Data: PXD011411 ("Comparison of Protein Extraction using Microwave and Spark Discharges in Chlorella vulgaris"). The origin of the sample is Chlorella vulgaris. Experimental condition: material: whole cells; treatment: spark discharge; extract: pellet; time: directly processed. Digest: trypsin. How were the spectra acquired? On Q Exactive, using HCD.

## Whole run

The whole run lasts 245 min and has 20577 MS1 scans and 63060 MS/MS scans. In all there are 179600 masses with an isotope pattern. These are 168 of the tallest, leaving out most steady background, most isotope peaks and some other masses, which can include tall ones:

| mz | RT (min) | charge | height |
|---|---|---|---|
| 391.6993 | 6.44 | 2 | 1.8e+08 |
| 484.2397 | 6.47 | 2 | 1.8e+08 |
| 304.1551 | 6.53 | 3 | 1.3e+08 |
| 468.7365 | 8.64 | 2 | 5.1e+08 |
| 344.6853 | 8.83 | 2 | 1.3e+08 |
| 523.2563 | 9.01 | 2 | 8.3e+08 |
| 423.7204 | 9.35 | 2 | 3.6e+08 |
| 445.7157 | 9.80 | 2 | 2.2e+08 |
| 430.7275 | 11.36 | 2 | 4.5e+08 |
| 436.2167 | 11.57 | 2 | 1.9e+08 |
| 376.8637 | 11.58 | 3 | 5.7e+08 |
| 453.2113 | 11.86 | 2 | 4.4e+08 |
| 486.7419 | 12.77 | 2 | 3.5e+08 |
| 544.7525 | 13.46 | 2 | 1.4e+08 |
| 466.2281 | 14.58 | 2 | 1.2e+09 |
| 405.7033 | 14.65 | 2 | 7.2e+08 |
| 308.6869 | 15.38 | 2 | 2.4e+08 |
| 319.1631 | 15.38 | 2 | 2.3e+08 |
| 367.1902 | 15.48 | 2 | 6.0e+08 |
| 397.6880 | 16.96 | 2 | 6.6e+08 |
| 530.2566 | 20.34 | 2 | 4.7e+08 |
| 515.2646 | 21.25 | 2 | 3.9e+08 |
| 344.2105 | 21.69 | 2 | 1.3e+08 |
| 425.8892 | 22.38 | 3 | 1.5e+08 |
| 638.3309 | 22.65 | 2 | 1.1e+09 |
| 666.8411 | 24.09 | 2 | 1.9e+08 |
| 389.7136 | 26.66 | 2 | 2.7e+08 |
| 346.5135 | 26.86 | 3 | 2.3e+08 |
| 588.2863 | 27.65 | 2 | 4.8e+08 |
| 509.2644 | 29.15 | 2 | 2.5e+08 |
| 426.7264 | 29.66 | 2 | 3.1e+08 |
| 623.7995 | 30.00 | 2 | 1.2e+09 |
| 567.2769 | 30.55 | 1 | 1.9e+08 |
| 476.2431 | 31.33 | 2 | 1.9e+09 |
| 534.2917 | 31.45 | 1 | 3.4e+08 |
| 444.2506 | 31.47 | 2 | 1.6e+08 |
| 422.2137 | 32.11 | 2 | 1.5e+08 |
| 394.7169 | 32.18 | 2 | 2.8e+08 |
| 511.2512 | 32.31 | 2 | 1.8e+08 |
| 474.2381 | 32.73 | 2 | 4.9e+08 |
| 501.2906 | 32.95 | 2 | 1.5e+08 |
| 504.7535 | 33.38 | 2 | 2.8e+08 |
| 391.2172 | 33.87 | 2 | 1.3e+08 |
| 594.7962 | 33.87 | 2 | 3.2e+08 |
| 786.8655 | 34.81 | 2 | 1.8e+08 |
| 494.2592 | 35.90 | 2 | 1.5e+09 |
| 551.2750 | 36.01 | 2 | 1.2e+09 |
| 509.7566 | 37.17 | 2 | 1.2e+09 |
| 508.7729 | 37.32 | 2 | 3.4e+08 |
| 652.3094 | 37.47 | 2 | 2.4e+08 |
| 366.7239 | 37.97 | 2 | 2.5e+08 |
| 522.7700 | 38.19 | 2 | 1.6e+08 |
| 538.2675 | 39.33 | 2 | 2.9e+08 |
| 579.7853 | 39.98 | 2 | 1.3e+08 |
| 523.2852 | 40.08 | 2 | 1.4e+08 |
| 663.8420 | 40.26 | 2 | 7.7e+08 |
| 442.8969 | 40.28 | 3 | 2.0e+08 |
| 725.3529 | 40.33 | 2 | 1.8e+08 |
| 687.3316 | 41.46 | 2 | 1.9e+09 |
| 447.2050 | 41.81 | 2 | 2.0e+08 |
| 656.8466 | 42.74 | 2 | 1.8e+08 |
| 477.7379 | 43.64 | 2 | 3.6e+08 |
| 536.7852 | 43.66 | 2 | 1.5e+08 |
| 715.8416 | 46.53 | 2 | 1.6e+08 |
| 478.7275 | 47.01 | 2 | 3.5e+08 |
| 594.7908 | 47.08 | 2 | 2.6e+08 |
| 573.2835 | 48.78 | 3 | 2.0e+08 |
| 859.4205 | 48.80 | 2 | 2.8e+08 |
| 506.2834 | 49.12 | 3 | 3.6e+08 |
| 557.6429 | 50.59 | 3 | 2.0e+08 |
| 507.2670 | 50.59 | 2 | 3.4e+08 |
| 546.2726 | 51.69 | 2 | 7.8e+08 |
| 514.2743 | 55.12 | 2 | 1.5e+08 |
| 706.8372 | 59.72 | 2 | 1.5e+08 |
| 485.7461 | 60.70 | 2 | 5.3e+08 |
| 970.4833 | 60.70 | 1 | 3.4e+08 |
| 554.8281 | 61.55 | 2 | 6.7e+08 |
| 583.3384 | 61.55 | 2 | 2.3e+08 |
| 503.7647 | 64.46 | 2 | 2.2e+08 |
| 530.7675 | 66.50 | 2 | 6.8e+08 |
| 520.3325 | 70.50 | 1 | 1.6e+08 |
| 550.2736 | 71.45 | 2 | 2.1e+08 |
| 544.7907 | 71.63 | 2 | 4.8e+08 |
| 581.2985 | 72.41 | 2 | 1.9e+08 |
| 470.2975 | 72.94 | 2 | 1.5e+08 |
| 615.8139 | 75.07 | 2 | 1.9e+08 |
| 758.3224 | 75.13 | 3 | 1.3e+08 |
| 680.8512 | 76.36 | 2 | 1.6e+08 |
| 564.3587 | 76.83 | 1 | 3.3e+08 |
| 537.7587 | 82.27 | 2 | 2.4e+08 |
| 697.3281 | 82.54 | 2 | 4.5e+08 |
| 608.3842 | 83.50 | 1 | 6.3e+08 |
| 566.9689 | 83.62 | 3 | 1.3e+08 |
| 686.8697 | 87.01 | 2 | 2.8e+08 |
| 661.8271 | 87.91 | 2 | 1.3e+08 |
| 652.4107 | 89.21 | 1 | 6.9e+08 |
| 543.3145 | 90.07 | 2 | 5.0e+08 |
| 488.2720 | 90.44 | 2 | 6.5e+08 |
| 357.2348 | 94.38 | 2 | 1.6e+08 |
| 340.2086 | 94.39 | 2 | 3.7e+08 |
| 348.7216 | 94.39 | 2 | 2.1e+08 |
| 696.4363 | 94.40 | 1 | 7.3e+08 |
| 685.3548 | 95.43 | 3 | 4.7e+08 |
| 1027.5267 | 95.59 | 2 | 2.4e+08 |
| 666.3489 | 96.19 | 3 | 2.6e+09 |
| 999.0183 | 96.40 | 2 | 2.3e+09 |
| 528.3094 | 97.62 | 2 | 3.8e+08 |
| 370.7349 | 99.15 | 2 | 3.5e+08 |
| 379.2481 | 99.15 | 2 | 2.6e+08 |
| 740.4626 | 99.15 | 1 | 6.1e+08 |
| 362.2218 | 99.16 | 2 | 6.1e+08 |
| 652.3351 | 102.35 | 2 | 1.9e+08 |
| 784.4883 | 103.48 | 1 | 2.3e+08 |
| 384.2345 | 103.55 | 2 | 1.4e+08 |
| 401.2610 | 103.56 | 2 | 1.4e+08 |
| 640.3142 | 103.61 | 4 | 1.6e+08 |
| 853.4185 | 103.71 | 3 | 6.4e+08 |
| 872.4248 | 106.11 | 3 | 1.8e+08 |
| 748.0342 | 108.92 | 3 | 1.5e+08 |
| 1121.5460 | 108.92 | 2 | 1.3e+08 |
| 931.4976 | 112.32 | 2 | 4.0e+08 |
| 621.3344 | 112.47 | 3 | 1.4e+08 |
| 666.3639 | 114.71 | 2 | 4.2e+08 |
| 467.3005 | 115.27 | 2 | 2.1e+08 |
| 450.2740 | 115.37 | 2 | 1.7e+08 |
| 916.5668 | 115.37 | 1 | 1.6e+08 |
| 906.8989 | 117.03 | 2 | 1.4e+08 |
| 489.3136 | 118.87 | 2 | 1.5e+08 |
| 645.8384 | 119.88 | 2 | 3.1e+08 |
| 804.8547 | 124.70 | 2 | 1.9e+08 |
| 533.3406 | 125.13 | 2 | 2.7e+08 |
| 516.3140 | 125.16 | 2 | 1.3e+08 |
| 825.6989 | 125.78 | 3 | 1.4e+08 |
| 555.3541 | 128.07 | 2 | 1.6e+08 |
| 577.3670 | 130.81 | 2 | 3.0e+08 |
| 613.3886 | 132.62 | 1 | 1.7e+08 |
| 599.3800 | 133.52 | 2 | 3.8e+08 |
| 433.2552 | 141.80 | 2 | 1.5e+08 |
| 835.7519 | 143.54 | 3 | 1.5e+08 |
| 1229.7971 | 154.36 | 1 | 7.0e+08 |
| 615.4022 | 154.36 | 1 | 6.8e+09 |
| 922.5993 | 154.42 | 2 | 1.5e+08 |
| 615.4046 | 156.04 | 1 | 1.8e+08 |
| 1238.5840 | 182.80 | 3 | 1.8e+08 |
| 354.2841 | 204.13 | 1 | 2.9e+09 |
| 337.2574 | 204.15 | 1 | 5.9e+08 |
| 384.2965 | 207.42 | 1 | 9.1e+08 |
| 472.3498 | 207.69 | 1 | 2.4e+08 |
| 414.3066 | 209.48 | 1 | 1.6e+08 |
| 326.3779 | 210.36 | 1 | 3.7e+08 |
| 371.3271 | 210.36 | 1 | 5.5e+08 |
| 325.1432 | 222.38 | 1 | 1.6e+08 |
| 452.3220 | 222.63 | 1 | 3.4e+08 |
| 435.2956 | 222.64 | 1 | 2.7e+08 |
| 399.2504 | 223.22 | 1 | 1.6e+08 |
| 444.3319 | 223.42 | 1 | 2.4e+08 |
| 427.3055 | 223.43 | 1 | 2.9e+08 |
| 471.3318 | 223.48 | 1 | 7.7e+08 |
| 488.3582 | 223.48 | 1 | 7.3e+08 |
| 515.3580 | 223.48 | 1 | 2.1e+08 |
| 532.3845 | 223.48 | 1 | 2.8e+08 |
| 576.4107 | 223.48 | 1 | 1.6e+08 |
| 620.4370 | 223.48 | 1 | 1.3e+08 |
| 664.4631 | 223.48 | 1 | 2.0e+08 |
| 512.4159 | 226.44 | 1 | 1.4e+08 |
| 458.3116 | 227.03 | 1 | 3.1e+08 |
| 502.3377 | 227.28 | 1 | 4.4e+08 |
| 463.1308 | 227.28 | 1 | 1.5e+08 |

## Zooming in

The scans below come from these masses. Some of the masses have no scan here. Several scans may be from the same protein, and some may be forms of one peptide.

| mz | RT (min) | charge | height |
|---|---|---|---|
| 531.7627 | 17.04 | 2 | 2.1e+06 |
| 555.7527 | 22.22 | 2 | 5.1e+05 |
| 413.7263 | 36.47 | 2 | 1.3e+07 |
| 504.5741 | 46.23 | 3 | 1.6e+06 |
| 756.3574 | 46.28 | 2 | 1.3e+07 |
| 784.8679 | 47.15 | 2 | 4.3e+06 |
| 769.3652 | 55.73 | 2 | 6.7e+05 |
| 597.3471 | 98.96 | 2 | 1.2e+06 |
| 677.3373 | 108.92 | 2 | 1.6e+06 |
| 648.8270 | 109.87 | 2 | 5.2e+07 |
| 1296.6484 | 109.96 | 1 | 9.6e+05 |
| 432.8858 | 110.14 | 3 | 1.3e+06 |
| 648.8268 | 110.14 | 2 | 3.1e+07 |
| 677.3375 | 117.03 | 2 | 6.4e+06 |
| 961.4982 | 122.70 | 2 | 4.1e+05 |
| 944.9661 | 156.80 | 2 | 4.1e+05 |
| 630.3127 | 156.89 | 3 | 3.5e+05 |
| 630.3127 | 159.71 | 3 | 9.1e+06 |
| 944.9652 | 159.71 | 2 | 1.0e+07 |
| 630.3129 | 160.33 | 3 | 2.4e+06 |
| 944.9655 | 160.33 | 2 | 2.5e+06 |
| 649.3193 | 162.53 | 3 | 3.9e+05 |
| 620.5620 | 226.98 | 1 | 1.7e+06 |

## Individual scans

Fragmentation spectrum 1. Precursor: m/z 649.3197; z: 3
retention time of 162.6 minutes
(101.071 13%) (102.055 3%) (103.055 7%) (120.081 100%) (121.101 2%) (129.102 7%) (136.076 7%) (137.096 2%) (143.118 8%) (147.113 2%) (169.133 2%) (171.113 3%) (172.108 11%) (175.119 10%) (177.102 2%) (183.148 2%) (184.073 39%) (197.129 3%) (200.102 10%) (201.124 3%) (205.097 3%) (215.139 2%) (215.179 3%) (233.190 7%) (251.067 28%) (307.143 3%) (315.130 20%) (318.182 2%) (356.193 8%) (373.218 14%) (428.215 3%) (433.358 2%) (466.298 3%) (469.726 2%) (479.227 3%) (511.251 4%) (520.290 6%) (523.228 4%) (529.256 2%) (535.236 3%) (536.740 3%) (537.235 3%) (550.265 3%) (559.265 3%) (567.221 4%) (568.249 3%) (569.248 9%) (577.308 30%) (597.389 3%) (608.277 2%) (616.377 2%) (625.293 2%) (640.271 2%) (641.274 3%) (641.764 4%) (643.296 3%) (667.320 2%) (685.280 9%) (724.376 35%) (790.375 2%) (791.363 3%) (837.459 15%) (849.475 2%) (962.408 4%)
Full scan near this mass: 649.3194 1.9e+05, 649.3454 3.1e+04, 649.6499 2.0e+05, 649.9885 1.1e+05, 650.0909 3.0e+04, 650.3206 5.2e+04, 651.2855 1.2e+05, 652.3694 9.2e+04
Peaks accounted for: [(101.071, "a1"), (120.081, "imm(F)"), (172.108, "a2"), (175.119, "y1"), (177.102, "internal GF-CO"), (197.129, "internal LT-H2O"), (200.102, "b2"), (205.097, "internal GF"), (215.139, "internal LT"), (315.130, "b3"), (318.182, "internal GFL"), (356.193, "y3-NH3"), (373.218, "y3"), (428.215, "b4"), (511.251, "b5-H2O"), (520.290, "y4"), (529.256, "b5"), (577.308, "y5"), (625.293, "b6-H2O"), (643.296, "b6"), (724.376, "y6"), (790.375, "b7"), (837.459, "y7"), (962.408, "b9")]
Call: (cam)-AADLTNFDGFLFGFPTR [70%] / another sequence or form [30%]
Protein: NAD(P)H dehydrogenase (quinone) (D9Q98_006859, A0A9D4TIZ9), if the peptide is right

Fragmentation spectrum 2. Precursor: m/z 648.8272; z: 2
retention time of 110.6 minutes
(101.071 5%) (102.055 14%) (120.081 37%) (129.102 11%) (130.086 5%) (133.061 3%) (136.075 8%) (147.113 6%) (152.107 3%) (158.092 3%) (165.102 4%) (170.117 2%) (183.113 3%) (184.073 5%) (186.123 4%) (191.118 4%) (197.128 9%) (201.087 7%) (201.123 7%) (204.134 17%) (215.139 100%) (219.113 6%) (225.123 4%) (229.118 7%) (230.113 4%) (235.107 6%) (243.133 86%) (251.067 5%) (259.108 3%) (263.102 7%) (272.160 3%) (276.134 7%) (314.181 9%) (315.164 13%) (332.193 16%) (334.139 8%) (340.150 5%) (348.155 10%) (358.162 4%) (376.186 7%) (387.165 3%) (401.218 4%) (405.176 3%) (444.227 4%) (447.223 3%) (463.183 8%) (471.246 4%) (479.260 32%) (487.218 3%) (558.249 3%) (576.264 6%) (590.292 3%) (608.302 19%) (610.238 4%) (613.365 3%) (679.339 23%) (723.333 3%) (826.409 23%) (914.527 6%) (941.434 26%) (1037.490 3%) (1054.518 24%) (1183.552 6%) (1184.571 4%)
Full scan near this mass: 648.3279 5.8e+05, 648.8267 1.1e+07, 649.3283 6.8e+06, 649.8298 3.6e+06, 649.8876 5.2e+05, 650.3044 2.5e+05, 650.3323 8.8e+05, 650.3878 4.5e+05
Peaks accounted for: [(101.071, "imm(Q)"), (102.055, "imm(E)"), (120.081, "imm(F)"), (129.102, "y1-H2O"), (130.086, "y1-NH3"), (147.113, "y1"), (186.123, "y2-H2O"), (191.118, "internal FA-CO"), (201.087, "internal AE"), (201.123, "internal LD-CO"), (204.134, "y2"), (215.139, "a2"), (219.113, "internal FA"), (225.123, "b2-H2O"), (229.118, "internal LD"), (235.107, "internal DF-CO"), (243.133, "b2"), (263.102, "internal DF"), (276.134, "internal FQ"), (314.181, "y3-H2O"), (315.164, "y3-NH3"), (332.193, "y3"), (334.139, "internal DFA"), (340.150, "internal ELD-H2O"), (348.155, "internal FAE"), (358.162, "internal ELD"), (376.186, "internal LDF"), (387.165, "internal EFQ-H2O"), (405.176, "internal EFQ"), (447.223, "internal LDFA"), (463.183, "internal DFAE"), (471.246, "b4"), (479.260, "y4"), (590.292, "y5-H2O"), (608.302, "y5"), (679.339, "y6"), (826.409, "y7"), (941.434, "y8"), (1037.490, "y9-NH3"), (1054.518, "y9"), (1183.552, "y10")]
Call: LELDFAEFQGK [99%]
Protein: NAD(P)H dehydrogenase (quinone) (D9Q98_006859, A0A9D4TIZ9)

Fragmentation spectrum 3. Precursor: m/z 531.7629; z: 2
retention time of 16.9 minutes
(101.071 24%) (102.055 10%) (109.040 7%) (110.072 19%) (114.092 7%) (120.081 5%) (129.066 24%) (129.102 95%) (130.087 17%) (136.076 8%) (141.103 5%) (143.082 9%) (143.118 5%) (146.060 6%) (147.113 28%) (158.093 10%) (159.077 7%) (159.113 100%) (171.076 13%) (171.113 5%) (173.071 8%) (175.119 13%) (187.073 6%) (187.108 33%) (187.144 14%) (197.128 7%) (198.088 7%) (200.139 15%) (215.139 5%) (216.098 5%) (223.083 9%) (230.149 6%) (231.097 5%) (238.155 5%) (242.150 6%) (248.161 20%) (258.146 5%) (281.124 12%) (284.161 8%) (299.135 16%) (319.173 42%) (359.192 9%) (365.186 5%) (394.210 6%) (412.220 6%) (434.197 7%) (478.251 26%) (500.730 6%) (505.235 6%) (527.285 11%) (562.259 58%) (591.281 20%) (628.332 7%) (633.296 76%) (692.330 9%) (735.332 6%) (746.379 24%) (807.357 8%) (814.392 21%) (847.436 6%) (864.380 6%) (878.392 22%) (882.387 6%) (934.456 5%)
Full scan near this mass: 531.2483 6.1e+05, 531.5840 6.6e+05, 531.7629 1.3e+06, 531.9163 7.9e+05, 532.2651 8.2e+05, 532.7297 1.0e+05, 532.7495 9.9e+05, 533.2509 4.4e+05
Peaks accounted for: [(101.071, "a2"), (129.066, "b2"), (158.093, "y1-NH3"), (175.119, "y1"), (198.088, "b3-H2O"), (216.098, "b3"), (242.150, "internal LAG"), (299.135, "b4-H2O"), (319.173, "y3"), (412.220, "b5-H2O"), (434.197, "y4"), (505.235, "y5"), (562.259, "y6"), (633.296, "y7"), (746.379, "y8"), (934.456, "y10")]
Call: GASTLAGADGSR [99%]
Protein: NAD(P)H dehydrogenase (quinone) (D9Q98_006859, A0A9D4TIZ9)

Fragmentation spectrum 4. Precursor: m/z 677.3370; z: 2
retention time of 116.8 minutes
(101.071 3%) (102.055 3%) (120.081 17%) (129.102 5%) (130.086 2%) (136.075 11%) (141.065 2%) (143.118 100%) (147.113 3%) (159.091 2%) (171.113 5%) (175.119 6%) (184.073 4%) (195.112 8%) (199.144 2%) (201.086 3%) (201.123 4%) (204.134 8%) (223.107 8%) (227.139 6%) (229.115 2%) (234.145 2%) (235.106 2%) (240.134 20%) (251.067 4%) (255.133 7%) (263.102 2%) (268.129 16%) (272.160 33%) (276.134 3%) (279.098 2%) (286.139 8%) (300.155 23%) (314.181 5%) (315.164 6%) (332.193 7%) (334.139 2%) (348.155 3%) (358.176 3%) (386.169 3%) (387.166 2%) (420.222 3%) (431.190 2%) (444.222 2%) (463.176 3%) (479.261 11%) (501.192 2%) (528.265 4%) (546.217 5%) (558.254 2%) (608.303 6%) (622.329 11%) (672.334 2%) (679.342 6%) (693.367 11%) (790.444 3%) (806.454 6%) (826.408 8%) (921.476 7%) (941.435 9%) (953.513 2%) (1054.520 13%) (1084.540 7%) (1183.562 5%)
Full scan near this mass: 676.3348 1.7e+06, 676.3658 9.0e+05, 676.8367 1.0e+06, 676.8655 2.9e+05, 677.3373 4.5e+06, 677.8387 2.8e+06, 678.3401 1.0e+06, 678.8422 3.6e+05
Compared with scan 2, the neutral mass is about 57.02 Da heavier. Shared peaks include that scan's y3, y4, y5, y6, y7, y8, y9 and y10. Shifted by that mass: that scan's b2 to 300.155, b4 to 528.265.
Peaks accounted for: [(101.071, "imm(Q)"), (102.055, "imm(E)"), (120.081, "imm(F)"), (129.102, "y1-H2O"), (130.086, "y1-NH3"), (143.118, "a1"), (147.113, "y1"), (171.113, "b1"), (201.086, "internal AE"), (204.134, "y2"), (235.106, "internal DF-CO"), (263.102, "internal DF"), (272.160, "a2"), (276.134, "internal FQ"), (300.155, "b2"), (314.181, "y3-H2O"), (315.164, "y3-NH3"), (332.193, "y3"), (334.139, "internal DFA"), (348.155, "internal FAE"), (479.261, "y4"), (528.265, "b4"), (608.303, "y5"), (679.342, "y6"), (826.408, "y7"), (941.435, "y8"), (1054.520, "y9"), (1183.562, "y10")]
Call: (cam)-LELDFAEFQGK [85%] / another sequence or form [15%]
Protein: NAD(P)H dehydrogenase (quinone) (D9Q98_006859, A0A9D4TIZ9)

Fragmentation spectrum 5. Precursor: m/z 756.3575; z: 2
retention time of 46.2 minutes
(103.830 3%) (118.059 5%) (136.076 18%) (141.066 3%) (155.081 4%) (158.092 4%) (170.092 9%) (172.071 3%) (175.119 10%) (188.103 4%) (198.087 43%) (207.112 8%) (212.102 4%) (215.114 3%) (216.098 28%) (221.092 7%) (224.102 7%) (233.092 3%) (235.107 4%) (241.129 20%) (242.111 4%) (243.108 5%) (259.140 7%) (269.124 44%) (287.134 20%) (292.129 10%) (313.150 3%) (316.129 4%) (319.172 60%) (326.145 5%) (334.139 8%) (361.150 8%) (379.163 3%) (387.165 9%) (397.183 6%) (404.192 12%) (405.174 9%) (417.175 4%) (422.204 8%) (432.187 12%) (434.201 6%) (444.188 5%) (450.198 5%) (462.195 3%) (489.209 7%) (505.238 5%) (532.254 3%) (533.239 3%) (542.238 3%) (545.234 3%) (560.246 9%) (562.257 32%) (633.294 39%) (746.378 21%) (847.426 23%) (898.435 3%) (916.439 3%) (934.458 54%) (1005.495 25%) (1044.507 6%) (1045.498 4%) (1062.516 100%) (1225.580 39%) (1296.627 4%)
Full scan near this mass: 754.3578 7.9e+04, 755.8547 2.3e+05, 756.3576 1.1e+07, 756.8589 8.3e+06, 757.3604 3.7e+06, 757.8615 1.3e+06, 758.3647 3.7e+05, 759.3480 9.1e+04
Relative to scan 3, the neutral mass is about 449.19 Da heavier. Recurring here: scan 3's y1, y3, y4, y5, y6, y7, y8 and y10.
Peaks accounted for: [(136.076, "imm(Y)"), (158.092, "y1-NH3"), (175.119, "y1"), (188.103, "a3"), (198.087, "b3-H2O"), (207.112, "internal AY-CO"), (216.098, "b3"), (221.092, "internal YG"), (235.107, "internal AY"), (259.140, "a4"), (269.124, "b4-H2O"), (287.134, "b4"), (292.129, "internal AYG"), (319.172, "y3"), (379.163, "internal YGAS"), (417.175, "y4-NH3"), (422.204, "a5"), (432.187, "b5-H2O"), (434.201, "y4"), (450.198, "b5"), (489.209, "b6-H2O"), (505.238, "y5"), (545.234, "y6-NH3"), (560.246, "b7-H2O"), (562.257, "y6"), (633.294, "y7"), (746.378, "y8"), (847.426, "y9"), (916.439, "y10-H2O"), (934.458, "y10"), (1005.495, "y11"), (1044.507, "y12-H2O"), (1045.498, "y12-NH3"), (1062.516, "y12"), (1225.580, "y13"), (1296.627, "y14")]
Call: GGTAYGASTLAGADGSR [99%]
Protein: NAD(P)H dehydrogenase (quinone) (D9Q98_006859, A0A9D4TIZ9)

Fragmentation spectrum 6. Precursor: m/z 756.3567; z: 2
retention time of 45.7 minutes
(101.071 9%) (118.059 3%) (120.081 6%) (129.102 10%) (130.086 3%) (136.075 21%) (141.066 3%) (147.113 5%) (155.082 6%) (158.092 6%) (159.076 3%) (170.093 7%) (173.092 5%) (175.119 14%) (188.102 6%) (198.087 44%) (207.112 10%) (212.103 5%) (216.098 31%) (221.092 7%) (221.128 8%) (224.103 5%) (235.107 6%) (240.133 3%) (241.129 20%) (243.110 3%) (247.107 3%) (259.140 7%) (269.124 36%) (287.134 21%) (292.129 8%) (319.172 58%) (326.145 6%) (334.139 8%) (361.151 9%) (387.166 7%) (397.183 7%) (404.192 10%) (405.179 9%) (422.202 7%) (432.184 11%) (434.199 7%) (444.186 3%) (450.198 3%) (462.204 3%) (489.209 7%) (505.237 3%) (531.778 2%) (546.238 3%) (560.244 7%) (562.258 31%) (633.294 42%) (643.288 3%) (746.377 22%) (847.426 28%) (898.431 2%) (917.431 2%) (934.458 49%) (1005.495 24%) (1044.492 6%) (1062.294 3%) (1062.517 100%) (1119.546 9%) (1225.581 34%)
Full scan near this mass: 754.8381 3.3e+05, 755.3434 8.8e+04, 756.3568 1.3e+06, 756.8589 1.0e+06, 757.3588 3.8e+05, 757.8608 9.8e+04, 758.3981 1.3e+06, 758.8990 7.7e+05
Same precursor as scan 5. Recurring here: scan 5's y6, y7, y8, y9, y10, y11, y12 and y13.
Peaks accounted for: [(136.075, "imm(Y)"), (141.066, "internal GT-H2O"), (155.082, "internal TA-H2O"), (158.092, "y1-NH3"), (159.076, "internal GT"), (173.092, "internal TA"), (175.119, "y1"), (188.102, "a3"), (198.087, "b3-H2O"), (207.112, "internal AY-CO"), (216.098, "b3"), (221.092, "internal YG"), (235.107, "internal AY"), (259.140, "a4"), (269.124, "b4-H2O"), (287.134, "b4"), (292.129, "internal AYG"), (319.172, "y3"), (422.202, "a5"), (432.184, "b5-H2O"), (434.199, "y4"), (450.198, "b5"), (489.209, "b6-H2O"), (505.237, "y5"), (560.244, "b7-H2O"), (562.258, "y6"), (633.294, "y7"), (746.377, "y8"), (847.426, "y9"), (917.431, "y10-NH3"), (934.458, "y10"), (1005.495, "y11"), (1062.517, "y12"), (1225.581, "y13")]
Call: GGTAYGASTLAGADGSR [99%]
Protein: NAD(P)H dehydrogenase (quinone) (D9Q98_006859, A0A9D4TIZ9)

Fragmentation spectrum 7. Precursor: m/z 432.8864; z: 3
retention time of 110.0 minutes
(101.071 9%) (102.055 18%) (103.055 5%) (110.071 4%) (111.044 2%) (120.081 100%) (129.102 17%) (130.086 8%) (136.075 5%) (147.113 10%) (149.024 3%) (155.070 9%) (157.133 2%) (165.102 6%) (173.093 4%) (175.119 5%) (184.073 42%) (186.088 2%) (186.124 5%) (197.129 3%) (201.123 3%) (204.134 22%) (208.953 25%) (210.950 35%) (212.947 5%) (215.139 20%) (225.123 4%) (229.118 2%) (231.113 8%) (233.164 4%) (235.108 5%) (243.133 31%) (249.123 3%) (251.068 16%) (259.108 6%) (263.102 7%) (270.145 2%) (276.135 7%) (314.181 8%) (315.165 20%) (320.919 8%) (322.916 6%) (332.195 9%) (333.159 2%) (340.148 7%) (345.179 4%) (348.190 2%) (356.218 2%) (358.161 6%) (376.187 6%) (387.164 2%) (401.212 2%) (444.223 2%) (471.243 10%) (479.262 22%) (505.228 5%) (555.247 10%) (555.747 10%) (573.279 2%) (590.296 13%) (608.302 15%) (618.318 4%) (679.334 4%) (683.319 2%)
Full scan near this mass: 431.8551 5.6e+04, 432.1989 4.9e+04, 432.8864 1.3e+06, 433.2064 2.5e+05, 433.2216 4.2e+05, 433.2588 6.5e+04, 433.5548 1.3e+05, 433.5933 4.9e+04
The same neutral mass as scan 2, in a different charge state. Recurring here: scan 2's b2, b4, y1, y2, y3, y4, y5 and y6.
Peaks accounted for: [(101.071, "imm(Q)"), (102.055, "imm(E)"), (120.081, "imm(F)"), (129.102, "y1-H2O"), (130.086, "y1-NH3"), (147.113, "y1"), (186.088, "internal QG"), (186.124, "y2-H2O"), (201.123, "internal LD-CO"), (204.134, "y2"), (215.139, "a2"), (225.123, "b2-H2O"), (229.118, "internal LD"), (235.108, "internal DF-CO"), (243.133, "b2"), (263.102, "internal DF"), (276.135, "internal FQ"), (314.181, "y3-H2O"), (315.165, "y3-NH3"), (332.195, "y3"), (340.148, "internal ELD-H2O"), (356.218, "b3"), (358.161, "internal ELD"), (376.187, "internal LDF"), (471.243, "b4"), (479.262, "y4"), (505.228, "internal ELDF"), (590.296, "y5-H2O"), (608.302, "y5"), (618.318, "b5"), (679.334, "y6")]
Call: LELDFAEFQGK [99%]
Protein: NAD(P)H dehydrogenase (quinone) (D9Q98_006859, A0A9D4TIZ9)

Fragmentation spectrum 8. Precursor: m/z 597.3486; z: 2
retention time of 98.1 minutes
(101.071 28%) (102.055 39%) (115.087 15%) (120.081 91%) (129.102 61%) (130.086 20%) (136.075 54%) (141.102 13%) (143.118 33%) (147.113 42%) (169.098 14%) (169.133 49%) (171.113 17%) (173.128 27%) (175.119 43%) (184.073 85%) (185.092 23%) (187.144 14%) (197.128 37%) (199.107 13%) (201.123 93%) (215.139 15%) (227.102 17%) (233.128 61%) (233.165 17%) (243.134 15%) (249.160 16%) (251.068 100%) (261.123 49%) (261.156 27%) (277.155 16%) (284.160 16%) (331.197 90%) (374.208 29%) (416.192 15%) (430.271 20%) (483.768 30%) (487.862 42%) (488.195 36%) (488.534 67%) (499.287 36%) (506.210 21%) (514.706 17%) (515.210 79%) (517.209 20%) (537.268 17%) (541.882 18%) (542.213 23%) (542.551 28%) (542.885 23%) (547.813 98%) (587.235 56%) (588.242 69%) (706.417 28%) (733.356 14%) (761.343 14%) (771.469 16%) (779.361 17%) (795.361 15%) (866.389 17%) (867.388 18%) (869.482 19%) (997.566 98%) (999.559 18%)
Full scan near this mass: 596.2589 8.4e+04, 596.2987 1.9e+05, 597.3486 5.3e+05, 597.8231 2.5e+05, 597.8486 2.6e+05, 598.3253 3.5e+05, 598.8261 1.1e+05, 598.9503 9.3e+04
Peaks accounted for: [(102.055, "imm(E)"), (169.133, "a2"), (175.119, "y1"), (197.128, "b2"), (499.287, "y9(2+)"), (547.813, "y10(2+)"), (771.469, "y7"), (997.566, "y9")]
Call: VPPEEVLAALR [85%] / another sequence or form [15%]
Protein: Plastid lipid-associated protein/fibrillin conserved domain-containing protein (D9Q98_008515, A0A9D4YU59)

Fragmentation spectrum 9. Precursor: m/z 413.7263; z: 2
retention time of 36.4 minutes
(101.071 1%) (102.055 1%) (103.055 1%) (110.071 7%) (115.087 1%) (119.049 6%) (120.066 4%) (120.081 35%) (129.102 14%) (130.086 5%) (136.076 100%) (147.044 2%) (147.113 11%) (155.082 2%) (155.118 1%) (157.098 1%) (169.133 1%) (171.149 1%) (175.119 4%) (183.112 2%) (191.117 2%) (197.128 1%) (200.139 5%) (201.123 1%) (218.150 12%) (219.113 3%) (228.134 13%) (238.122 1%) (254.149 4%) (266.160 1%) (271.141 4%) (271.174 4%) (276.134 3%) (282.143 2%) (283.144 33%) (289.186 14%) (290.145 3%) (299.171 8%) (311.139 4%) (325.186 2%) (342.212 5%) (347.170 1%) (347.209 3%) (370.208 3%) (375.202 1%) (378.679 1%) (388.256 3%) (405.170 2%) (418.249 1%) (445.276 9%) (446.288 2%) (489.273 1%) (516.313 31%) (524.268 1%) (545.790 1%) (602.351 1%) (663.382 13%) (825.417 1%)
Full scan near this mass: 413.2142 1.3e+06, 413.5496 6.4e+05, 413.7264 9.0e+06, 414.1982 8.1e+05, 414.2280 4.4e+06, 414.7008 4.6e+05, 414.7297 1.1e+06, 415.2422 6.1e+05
Peaks accounted for: [(120.081, "imm(F)"), (129.102, "y1-H2O"), (130.086, "y1-NH3"), (136.076, "imm(Y)"), (147.113, "y1"), (157.098, "internal GV"), (191.117, "internal FA-CO"), (200.139, "y2-H2O"), (201.123, "y2-NH3"), (218.150, "y2"), (219.113, "internal FA"), (228.134, "internal AGV"), (271.174, "y3-H2O"), (276.134, "internal FAG"), (283.144, "a2"), (289.186, "y3"), (299.171, "internal AGVA"), (311.139, "b2"), (375.202, "internal FAGV"), (388.256, "y4"), (445.276, "y5"), (516.313, "y6"), (663.382, "y7")]
Call: YFAGVAAK [99%]
Protein: NAD(P)H dehydrogenase (quinone) (D9Q98_006859, A0A9D4TIZ9)

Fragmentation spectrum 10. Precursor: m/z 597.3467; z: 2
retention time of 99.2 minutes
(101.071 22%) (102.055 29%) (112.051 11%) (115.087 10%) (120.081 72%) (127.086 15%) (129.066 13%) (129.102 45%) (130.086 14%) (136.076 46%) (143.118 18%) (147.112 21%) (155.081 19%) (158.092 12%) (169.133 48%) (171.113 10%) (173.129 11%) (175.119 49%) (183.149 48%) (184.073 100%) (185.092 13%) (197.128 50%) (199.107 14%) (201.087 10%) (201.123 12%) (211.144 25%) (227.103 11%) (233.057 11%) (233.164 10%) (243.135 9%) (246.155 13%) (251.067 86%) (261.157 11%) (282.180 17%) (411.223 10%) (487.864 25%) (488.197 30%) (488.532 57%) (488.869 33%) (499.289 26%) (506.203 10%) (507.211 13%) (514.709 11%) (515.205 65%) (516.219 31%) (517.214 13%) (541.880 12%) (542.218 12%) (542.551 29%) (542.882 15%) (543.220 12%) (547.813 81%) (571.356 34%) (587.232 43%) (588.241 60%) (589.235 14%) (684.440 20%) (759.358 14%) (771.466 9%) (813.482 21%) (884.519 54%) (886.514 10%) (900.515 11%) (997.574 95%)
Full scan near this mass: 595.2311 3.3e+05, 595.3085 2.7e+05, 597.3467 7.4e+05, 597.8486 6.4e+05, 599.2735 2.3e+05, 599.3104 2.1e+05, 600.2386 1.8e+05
Same precursor as scan 8. The peaks in common include that scan's b2, y1, y7, y9, y9(2+) and y10(2+).
Peaks accounted for: [(102.055, "imm(E)"), (158.092, "y1-NH3"), (169.133, "a2"), (175.119, "y1"), (197.128, "b2"), (499.289, "y9(2+)"), (547.813, "y10(2+)"), (771.466, "y7"), (900.515, "y8"), (997.574, "y9")]
Call: VPPEEVLAALR [80%] / another sequence or form [20%]
Protein: Plastid lipid-associated protein/fibrillin conserved domain-containing protein (D9Q98_008515, A0A9D4YU59), if the peptide is right

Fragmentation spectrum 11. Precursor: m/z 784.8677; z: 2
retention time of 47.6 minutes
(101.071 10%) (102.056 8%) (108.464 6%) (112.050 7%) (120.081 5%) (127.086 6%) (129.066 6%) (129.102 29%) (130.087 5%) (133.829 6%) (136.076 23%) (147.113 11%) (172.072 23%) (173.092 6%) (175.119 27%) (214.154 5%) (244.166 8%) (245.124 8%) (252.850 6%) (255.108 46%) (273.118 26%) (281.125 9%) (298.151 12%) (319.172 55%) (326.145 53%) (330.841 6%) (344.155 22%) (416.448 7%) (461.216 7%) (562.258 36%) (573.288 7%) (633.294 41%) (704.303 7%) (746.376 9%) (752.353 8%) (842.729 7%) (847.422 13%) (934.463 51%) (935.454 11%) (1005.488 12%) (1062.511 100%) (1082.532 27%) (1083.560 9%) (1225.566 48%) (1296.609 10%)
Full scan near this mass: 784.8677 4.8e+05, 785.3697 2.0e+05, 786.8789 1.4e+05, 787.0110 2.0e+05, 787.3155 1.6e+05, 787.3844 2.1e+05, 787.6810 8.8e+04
Relative to scan 5, this peptide measures about 57.02 Da heavier. Shared peaks include scan 5's y7, y8, y9, y10, y11, y12, y13 and y14. Moved by the same mass: scan 5's b3 to 273.118, b4 to 344.155.
Peaks accounted for: [(101.071, "internal GA-CO"), (129.066, "internal GA"), (136.076, "imm(Y)"), (172.072, "b2"), (173.092, "internal TA"), (175.119, "y1"), (245.124, "a3"), (255.108, "b3-H2O"), (273.118, "b3"), (319.172, "y3"), (326.145, "b4-H2O"), (344.155, "b4"), (562.258, "y6"), (633.294, "y7"), (704.303, "b8-H2O"), (746.376, "y8"), (847.422, "y9"), (934.463, "y10"), (1005.488, "y11"), (1062.511, "y12"), (1225.566, "y13"), (1296.609, "y14")]
Call: (cam)-GGTAYGASTLAGADGSR [70%] / another sequence or form [30%]
Protein: NAD(P)H dehydrogenase (quinone) (D9Q98_006859, A0A9D4TIZ9), if the peptide is right

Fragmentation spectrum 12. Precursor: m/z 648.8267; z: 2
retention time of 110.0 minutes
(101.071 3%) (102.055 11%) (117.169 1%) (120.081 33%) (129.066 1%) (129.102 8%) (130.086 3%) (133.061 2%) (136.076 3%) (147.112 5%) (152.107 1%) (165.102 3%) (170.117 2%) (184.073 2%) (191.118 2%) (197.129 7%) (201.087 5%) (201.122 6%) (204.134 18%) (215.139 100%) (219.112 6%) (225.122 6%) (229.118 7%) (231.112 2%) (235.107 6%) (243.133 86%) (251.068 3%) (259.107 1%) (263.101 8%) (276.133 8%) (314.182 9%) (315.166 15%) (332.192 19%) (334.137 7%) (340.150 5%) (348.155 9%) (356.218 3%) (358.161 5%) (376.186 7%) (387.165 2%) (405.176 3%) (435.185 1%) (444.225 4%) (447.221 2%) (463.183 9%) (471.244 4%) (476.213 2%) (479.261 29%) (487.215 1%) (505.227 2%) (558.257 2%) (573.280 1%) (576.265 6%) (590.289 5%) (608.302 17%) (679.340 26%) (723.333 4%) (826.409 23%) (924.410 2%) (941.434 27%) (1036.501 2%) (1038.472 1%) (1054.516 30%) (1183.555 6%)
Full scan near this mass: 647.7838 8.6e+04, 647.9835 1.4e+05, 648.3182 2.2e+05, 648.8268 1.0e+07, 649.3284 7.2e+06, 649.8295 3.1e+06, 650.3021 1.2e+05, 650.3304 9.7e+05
Same precursor as scan 2. The peaks in common include scan 2's y3, y4, y5, y6, y7, y8, y9 and y10.
Peaks accounted for: [(101.071, "imm(Q)"), (102.055, "imm(E)"), (120.081, "imm(F)"), (129.102, "y1-H2O"), (130.086, "y1-NH3"), (147.112, "y1"), (191.118, "internal FA-CO"), (201.087, "internal AE"), (201.122, "internal LD-CO"), (204.134, "y2"), (215.139, "a2"), (219.112, "internal FA"), (225.122, "b2-H2O"), (229.118, "internal LD"), (235.107, "internal DF-CO"), (243.133, "b2"), (263.101, "internal DF"), (276.133, "internal FQ"), (314.182, "y3-H2O"), (315.166, "y3-NH3"), (332.192, "y3"), (334.137, "internal DFA"), (340.150, "internal ELD-H2O"), (348.155, "internal FAE"), (356.218, "b3"), (358.161, "internal ELD"), (376.186, "internal LDF"), (387.165, "internal EFQ-H2O"), (405.176, "internal EFQ"), (447.221, "internal LDFA"), (463.183, "internal DFAE"), (471.244, "b4"), (476.213, "internal AEFQ"), (479.261, "y4"), (505.227, "internal ELDF"), (590.289, "y5-H2O"), (608.302, "y5"), (679.340, "y6"), (826.409, "y7"), (924.410, "y8-NH3"), (941.434, "y8"), (1036.501, "y9-H2O"), (1054.516, "y9"), (1183.555, "y10")]
Call: LELDFAEFQGK [99%]
Protein: NAD(P)H dehydrogenase (quinone) (D9Q98_006859, A0A9D4TIZ9)

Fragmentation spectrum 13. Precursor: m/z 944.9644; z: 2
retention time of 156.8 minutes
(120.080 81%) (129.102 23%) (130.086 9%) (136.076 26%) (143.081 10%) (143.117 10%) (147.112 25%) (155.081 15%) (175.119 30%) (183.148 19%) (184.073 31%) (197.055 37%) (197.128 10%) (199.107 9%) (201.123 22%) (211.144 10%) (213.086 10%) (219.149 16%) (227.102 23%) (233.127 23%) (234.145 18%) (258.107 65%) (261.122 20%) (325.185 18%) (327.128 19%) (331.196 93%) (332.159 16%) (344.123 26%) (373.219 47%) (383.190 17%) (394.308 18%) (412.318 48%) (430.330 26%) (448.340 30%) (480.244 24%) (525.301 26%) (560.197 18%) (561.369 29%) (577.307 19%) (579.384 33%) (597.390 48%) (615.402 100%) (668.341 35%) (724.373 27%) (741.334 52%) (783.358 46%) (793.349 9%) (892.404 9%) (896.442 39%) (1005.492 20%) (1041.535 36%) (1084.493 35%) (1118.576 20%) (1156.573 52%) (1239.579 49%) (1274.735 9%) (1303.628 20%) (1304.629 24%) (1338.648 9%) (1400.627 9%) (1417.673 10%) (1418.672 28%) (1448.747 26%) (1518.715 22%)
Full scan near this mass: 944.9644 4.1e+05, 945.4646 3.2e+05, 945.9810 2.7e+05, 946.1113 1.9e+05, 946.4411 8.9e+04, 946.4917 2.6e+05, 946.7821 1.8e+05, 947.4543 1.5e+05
Peaks accounted for: [(120.080, "imm(F)"), (143.081, "b2"), (175.119, "y1"), (258.107, "b3"), (373.219, "y3"), (577.307, "y5"), (724.373, "y6"), (1041.535, "y9"), (1156.573, "y10"), (1303.628, "y11"), (1304.629, "y11 13C"), (1417.673, "y12"), (1518.715, "y13")]
Call: AADLTNFDGFLFGFPTR [99%]
Protein: NAD(P)H dehydrogenase (quinone) (D9Q98_006859, A0A9D4TIZ9)

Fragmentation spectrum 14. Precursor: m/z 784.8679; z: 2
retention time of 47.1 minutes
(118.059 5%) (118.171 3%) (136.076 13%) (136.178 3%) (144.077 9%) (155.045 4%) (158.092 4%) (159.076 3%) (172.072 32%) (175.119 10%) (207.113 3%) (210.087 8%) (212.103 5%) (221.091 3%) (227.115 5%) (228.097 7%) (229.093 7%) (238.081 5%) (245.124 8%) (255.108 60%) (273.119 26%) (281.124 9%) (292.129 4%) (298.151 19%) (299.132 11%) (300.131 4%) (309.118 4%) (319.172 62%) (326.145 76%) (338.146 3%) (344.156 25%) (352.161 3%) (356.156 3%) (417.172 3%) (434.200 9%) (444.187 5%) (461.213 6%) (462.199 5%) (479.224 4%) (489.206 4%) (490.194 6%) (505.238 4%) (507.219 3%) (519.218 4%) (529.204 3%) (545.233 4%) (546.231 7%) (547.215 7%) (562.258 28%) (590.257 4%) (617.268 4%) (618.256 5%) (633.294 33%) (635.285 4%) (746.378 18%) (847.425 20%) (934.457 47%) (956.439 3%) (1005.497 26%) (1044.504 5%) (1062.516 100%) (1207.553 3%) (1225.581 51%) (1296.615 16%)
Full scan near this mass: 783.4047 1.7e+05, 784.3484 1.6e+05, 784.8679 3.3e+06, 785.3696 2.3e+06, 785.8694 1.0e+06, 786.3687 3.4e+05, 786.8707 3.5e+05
Peaks accounted for: [(136.076, "imm(Y)"), (144.077, "a2"), (158.092, "y1-NH3"), (159.076, "internal GT"), (172.072, "b2"), (175.119, "y1"), (221.091, "internal YG"), (245.124, "a3"), (255.108, "b3-H2O"), (273.119, "b3"), (292.129, "internal AYG"), (319.172, "y3"), (326.145, "b4-H2O"), (344.156, "b4"), (417.172, "y4-NH3"), (434.200, "y4"), (479.224, "a5"), (489.206, "b5-H2O"), (505.238, "y5"), (507.219, "b5"), (545.233, "y6-NH3"), (546.231, "b6-H2O"), (562.258, "y6"), (617.268, "b7-H2O"), (633.294, "y7"), (746.378, "y8"), (847.425, "y9"), (934.457, "y10"), (1005.497, "y11"), (1044.504, "y12-H2O"), (1062.516, "y12"), (1225.581, "y13"), (1296.615, "y14")]
Call: (cam)-GGTAYGASTLAGADGSR [30%] / another sequence or form [70%]
Protein: NAD(P)H dehydrogenase (quinone) (D9Q98_006859, A0A9D4TIZ9), if the peptide is right

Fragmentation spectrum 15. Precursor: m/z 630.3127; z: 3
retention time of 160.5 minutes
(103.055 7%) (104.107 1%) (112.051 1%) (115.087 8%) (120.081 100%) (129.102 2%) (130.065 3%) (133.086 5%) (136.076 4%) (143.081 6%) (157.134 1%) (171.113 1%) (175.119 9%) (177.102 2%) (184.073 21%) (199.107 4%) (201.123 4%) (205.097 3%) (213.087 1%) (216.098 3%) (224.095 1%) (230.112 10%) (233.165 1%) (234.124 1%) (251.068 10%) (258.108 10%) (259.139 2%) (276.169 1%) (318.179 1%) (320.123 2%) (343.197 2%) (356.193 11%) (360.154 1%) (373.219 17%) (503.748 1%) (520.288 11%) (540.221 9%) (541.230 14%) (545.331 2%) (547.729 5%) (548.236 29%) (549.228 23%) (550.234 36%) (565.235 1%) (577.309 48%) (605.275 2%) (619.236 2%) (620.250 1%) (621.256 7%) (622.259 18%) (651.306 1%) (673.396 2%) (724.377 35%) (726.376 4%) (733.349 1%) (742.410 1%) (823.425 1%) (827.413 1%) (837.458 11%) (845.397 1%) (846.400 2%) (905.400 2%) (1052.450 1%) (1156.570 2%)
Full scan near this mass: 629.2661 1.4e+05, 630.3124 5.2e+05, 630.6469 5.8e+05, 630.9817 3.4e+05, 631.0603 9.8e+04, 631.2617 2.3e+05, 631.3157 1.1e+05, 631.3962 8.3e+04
The same neutral mass as scan 13, in a different charge state, but 4 min later. The peaks in common include that scan's b2, b3, y1, y3, y5, y6 and y10.
Peaks accounted for: [(115.087, "a2"), (120.081, "imm(F)"), (143.081, "b2"), (171.113, "internal PT-CO"), (175.119, "y1"), (177.102, "internal GF-CO"), (199.107, "internal PT"), (205.097, "internal GF"), (216.098, "internal TN"), (230.112, "a3"), (258.108, "b3"), (259.139, "y2-NH3"), (276.169, "y2"), (318.179, "internal GFL"), (320.123, "internal FDG"), (356.193, "y3-NH3"), (373.219, "y3"), (520.288, "y4"), (577.309, "y5"), (724.377, "y6"), (733.349, "b7"), (837.458, "y7"), (905.400, "b9"), (1156.570, "y10")]
Call: AADLTNFDGFLFGFPTR [99%]
Protein: NAD(P)H dehydrogenase (quinone) (D9Q98_006859, A0A9D4TIZ9)

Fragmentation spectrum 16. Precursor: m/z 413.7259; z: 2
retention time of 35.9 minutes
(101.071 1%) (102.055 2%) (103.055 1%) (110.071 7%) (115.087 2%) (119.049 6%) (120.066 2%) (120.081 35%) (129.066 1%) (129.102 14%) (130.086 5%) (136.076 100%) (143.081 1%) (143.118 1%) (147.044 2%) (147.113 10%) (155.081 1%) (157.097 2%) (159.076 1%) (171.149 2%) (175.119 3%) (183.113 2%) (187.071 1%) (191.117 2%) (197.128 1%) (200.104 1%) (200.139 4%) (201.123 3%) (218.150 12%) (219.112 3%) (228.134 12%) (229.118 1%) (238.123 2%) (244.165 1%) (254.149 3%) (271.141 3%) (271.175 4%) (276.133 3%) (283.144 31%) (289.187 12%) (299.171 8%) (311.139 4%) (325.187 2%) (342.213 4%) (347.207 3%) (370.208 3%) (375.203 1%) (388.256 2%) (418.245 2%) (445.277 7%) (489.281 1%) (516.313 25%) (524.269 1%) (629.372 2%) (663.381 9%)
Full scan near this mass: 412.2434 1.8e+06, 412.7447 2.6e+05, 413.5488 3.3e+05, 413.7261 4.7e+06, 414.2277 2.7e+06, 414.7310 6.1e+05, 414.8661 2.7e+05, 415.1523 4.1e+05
Same precursor as scan 9. Recurring here: that scan's b2, y1, y2, y3, y4, y5, y6 and y7.
Peaks accounted for: [(101.071, "internal AG-CO"), (115.087, "internal AA-CO"), (120.081, "imm(F)"), (129.066, "internal AG"), (129.102, "y1-H2O"), (130.086, "y1-NH3"), (136.076, "imm(Y)"), (143.081, "internal AA"), (147.113, "y1"), (157.097, "internal GV"), (191.117, "internal FA-CO"), (200.139, "y2-H2O"), (201.123, "y2-NH3"), (218.150, "y2"), (219.112, "internal FA"), (228.134, "internal AGV"), (271.175, "y3-H2O"), (276.133, "internal FAG"), (283.144, "a2"), (289.187, "y3"), (299.171, "internal AGVA"), (311.139, "b2"), (375.203, "internal FAGV"), (388.256, "y4"), (445.277, "y5"), (516.313, "y6"), (663.381, "y7")]
Call: YFAGVAAK [99%]
Protein: NAD(P)H dehydrogenase (quinone) (D9Q98_006859, A0A9D4TIZ9)

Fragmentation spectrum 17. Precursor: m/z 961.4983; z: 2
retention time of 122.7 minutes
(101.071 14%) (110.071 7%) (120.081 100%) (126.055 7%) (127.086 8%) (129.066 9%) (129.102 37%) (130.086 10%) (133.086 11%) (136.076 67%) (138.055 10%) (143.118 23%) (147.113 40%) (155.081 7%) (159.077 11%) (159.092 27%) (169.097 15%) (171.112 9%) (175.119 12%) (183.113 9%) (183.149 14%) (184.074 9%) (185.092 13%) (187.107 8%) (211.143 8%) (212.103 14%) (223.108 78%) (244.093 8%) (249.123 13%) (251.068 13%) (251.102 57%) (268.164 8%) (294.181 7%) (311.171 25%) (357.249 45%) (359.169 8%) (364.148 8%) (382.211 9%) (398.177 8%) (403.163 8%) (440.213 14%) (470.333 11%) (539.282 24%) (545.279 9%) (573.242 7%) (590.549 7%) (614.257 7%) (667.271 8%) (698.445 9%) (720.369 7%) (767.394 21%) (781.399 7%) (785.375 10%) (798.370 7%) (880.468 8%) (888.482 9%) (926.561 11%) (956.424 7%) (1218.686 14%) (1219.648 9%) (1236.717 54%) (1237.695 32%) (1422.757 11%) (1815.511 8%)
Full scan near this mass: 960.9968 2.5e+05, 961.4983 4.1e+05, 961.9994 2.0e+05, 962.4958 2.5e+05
Peaks accounted for: [(120.081, "imm(F)"), (129.102, "y1-H2O"), (130.086, "y1-NH3"), (136.076, "imm(Y)"), (147.113, "y1"), (169.097, "internal AP"), (183.149, "internal IP-CO"), (211.143, "internal IP"), (212.103, "internal PN"), (223.108, "a2"), (249.123, "internal FT"), (251.102, "b2"), (311.171, "internal PNV"), (357.249, "y3"), (364.148, "internal FTD"), (382.211, "internal APNV"), (398.177, "b3"), (440.213, "internal PNVE"), (470.333, "y4"), (539.282, "internal PNVEV"), (667.271, "b6-H2O"), (698.445, "y6"), (926.561, "y8"), (1236.717, "y11")]
Call: SYFTDAPNVEVVEIPIK as its M+1 isotope [95%]
Protein: Agmatine deiminase (D9Q98_001484, A0A9D4Z2R3)

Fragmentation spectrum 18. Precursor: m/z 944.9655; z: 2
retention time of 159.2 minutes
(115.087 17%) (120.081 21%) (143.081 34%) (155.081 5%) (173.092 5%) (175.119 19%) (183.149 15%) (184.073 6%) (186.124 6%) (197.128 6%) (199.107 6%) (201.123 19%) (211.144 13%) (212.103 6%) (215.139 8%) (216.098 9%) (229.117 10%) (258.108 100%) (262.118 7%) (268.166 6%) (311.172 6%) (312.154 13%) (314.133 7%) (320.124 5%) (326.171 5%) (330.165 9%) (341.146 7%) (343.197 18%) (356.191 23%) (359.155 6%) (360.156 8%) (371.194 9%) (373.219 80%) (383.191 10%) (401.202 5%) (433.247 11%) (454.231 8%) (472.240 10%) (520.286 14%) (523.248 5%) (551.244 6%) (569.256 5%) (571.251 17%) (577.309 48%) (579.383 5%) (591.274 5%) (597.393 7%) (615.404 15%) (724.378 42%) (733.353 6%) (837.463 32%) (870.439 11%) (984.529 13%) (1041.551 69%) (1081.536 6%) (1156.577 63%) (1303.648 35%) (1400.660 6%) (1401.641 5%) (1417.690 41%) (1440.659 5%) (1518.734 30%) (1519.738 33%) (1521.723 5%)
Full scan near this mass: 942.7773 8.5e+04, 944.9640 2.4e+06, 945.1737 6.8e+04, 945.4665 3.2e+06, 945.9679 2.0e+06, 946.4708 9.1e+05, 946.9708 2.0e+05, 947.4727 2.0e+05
The same neutral mass as scan 15, in a different charge state. Recurring here: that scan's b7, y1, y3, y4, y5, y6, y7 and y10.
Peaks accounted for: [(115.087, "a2"), (120.081, "imm(F)"), (143.081, "b2"), (175.119, "y1"), (197.128, "internal LT-H2O"), (199.107, "internal PT"), (201.123, "internal DL-CO"), (215.139, "internal LT"), (216.098, "internal TN"), (229.117, "internal DL"), (258.108, "b3"), (262.118, "internal NF"), (312.154, "internal DLT-H2O"), (320.124, "internal FDG"), (330.165, "internal DLT"), (343.197, "a4"), (356.191, "y3-NH3"), (371.194, "b4"), (373.219, "y3"), (401.202, "internal ADLT"), (454.231, "b5-H2O"), (472.240, "b5"), (520.286, "y4"), (569.256, "b6-NH3"), (577.309, "y5"), (724.378, "y6"), (733.353, "b7"), (837.463, "y7"), (984.529, "y8"), (1041.551, "y9"), (1156.577, "y10"), (1303.648, "y11"), (1400.660, "y12-NH3"), (1417.690, "y12"), (1518.734, "y13"), (1519.738, "y13 13C")]
Call: AADLTNFDGFLFGFPTR [99%]
Protein: NAD(P)H dehydrogenase (quinone) (D9Q98_006859, A0A9D4TIZ9)

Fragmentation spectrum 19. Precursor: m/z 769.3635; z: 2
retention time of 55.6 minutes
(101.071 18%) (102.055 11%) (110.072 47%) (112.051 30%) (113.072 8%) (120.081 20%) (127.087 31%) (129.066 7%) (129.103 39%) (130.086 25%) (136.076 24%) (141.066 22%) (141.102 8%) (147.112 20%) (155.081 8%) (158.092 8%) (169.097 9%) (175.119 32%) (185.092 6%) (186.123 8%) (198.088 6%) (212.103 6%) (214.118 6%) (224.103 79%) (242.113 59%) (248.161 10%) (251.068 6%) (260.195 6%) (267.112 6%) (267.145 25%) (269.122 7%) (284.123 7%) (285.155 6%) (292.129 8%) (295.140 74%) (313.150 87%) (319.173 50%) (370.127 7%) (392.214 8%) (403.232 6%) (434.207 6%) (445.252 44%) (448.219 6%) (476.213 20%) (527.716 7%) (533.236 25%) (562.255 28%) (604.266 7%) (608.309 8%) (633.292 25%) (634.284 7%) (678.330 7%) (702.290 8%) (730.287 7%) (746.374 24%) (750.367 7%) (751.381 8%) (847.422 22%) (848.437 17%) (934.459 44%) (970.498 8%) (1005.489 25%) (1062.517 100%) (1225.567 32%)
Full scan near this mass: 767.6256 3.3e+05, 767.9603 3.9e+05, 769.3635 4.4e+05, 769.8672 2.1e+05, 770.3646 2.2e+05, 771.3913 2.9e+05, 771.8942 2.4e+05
Against scan 5, the neutral mass is about 26.01 Da heavier. Shared peaks include that scan's y6, y7, y8, y9, y10, y11, y12 and y13. Shifted by that mass: that scan's b3 to 242.113, b4 to 313.150, b5 to 476.213.
Peaks accounted for: [(101.071, "internal GA-CO"), (113.072, "a2"), (129.066, "internal GA"), (136.076, "imm(Y)"), (141.066, "b2"), (158.092, "y1-NH3"), (175.119, "y1"), (214.118, "a3"), (224.103, "b3-H2O"), (242.113, "b3"), (285.155, "a4"), (292.129, "internal AYG"), (295.140, "b4-H2O"), (313.150, "b4"), (319.173, "y3"), (434.207, "y4"), (448.219, "a5"), (476.213, "b5"), (533.236, "b6"), (562.255, "y6"), (604.266, "b7"), (633.292, "y7"), (746.374, "y8"), (847.422, "y9"), (934.459, "y10"), (1005.489, "y11"), (1062.517, "y12"), (1225.567, "y13")]
Call: (+26)-GGTAYGASTLAGADGSR [90%]
Protein: NAD(P)H dehydrogenase (quinone) (D9Q98_006859, A0A9D4TIZ9)

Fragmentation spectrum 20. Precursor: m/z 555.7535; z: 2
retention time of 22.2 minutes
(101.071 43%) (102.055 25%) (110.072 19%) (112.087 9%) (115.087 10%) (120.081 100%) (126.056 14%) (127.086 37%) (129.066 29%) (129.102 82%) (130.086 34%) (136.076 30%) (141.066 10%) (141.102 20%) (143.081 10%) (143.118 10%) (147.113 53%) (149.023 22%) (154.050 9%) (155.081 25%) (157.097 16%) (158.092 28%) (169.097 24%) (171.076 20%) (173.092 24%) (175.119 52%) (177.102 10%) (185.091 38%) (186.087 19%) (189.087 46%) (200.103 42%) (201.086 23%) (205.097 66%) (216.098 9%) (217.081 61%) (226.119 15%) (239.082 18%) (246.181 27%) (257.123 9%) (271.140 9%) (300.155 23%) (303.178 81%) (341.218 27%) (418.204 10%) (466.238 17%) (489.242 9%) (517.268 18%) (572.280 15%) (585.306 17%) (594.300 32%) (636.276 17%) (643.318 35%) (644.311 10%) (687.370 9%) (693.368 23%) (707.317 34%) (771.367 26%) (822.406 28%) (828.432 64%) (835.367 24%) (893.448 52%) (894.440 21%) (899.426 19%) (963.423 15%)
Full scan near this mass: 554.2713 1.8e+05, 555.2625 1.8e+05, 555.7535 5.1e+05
Peaks accounted for: [(101.071, "imm(Q)"), (112.087, "imm(R-NH3)"), (120.081, "imm(F)"), (158.092, "y1-NH3"), (175.119, "y1"), (177.102, "a2"), (186.087, "internal GAG"), (200.103, "internal AGA"), (205.097, "b2"), (257.123, "internal GAGA"), (271.140, "internal AGAA"), (303.178, "y2"), (418.204, "y3"), (489.242, "y4"), (572.280, "y5-CH4SO"), (636.276, "y5"), (643.318, "y6-CH4SO"), (707.317, "y6"), (835.367, "y8"), (963.423, "y10")]
Call: FGAGAAM(ox)ADQR [99%]
Protein: Agmatine deiminase (D9Q98_001484, A0A9D4Z2R3)

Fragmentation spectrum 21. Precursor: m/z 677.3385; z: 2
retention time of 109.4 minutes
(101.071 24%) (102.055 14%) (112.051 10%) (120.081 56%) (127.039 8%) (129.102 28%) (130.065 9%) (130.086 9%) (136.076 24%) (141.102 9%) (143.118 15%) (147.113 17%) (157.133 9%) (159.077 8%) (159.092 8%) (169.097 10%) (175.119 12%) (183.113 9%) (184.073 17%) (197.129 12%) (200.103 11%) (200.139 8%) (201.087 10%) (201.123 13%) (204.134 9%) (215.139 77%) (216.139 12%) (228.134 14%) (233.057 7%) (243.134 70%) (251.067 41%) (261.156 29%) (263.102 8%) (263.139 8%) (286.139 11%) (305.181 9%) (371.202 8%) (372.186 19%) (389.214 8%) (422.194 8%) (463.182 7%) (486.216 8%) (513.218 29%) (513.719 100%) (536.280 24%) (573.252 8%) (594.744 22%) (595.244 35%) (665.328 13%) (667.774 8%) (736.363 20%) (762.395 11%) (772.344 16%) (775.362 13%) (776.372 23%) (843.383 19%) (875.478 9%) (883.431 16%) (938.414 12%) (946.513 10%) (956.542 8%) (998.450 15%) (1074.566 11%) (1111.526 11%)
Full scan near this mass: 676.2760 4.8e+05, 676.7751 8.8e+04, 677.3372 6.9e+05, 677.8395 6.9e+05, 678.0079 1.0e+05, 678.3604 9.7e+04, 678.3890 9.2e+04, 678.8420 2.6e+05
Peaks accounted for: -
Call: unknown

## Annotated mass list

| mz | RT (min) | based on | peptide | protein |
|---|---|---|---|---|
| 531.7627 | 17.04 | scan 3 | GASTLAGADGSR | NAD(P)H dehydrogenase (quinone) (A0A9D4TIZ9) |
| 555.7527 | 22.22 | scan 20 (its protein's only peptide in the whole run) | FGAGAAM(ox)ADQR | Agmatine deiminase (A0A9D4Z2R3) (rests on one peptide) |
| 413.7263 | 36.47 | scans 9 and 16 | YFAGVAAK | NAD(P)H dehydrogenase (quinone) (A0A9D4TIZ9) |
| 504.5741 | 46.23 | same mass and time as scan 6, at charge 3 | GGTAYGASTLAGADGSR | NAD(P)H dehydrogenase (quinone) (A0A9D4TIZ9) |
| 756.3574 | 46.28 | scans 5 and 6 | GGTAYGASTLAGADGSR | NAD(P)H dehydrogenase (quinone) (A0A9D4TIZ9) |
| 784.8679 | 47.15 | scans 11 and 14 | (cam)-GGTAYGASTLAGADGSR (uncertain) | NAD(P)H dehydrogenase (quinone) (A0A9D4TIZ9), if the peptide is right |
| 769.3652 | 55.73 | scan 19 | (+26)-GGTAYGASTLAGADGSR | NAD(P)H dehydrogenase (quinone) (A0A9D4TIZ9) |
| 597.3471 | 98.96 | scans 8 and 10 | VPPEEVLAALR | Plastid lipid-associated protein/fibrillin conserved domain-containing protein (A0A9D4YU59) |
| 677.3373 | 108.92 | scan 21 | not assigned | - |
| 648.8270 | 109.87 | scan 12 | LELDFAEFQGK | NAD(P)H dehydrogenase (quinone) (A0A9D4TIZ9) |
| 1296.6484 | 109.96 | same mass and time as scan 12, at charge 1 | LELDFAEFQGK | NAD(P)H dehydrogenase (quinone) (A0A9D4TIZ9) |
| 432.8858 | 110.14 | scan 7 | LELDFAEFQGK | NAD(P)H dehydrogenase (quinone) (A0A9D4TIZ9) |
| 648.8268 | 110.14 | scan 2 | LELDFAEFQGK | NAD(P)H dehydrogenase (quinone) (A0A9D4TIZ9) |
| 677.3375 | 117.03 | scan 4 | (cam)-LELDFAEFQGK | NAD(P)H dehydrogenase (quinone) (A0A9D4TIZ9) |
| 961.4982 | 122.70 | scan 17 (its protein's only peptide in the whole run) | SYFTDAPNVEVVEIPIK as its M+1 isotope | Agmatine deiminase (A0A9D4Z2R3) (rests on one peptide) |
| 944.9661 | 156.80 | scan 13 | AADLTNFDGFLFGFPTR | NAD(P)H dehydrogenase (quinone) (A0A9D4TIZ9) |
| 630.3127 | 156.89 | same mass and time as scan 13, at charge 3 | AADLTNFDGFLFGFPTR | NAD(P)H dehydrogenase (quinone) (A0A9D4TIZ9) |
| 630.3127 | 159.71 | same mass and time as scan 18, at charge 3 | AADLTNFDGFLFGFPTR | NAD(P)H dehydrogenase (quinone) (A0A9D4TIZ9) |
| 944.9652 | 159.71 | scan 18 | AADLTNFDGFLFGFPTR | NAD(P)H dehydrogenase (quinone) (A0A9D4TIZ9) |
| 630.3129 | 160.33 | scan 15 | AADLTNFDGFLFGFPTR | NAD(P)H dehydrogenase (quinone) (A0A9D4TIZ9) |
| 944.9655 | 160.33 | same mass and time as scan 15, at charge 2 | AADLTNFDGFLFGFPTR | NAD(P)H dehydrogenase (quinone) (A0A9D4TIZ9) |
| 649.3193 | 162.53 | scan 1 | (cam)-AADLTNFDGFLFGFPTR (uncertain) | NAD(P)H dehydrogenase (quinone) (A0A9D4TIZ9), if the peptide is right |
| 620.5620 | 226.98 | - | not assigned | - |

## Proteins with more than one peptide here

- Scans 2, 3, 4, 5, 6, 7, 9, 12, 13, 15, 16, 18 and 19: 5 peptides of NAD(P)H dehydrogenase (quinone) (D9Q98_006859, A0A9D4TIZ9). These scans cover residues 65-81, 160-176 and 181-199 of its 202 residues. Scans 1, 11 and 14 may belong here too.
- Scans 17 and 20: 2 peptides of Agmatine deiminase (D9Q98_001484, A0A9D4Z2R3). These scans cover residues 150-166 and 414-424 of its 469 residues.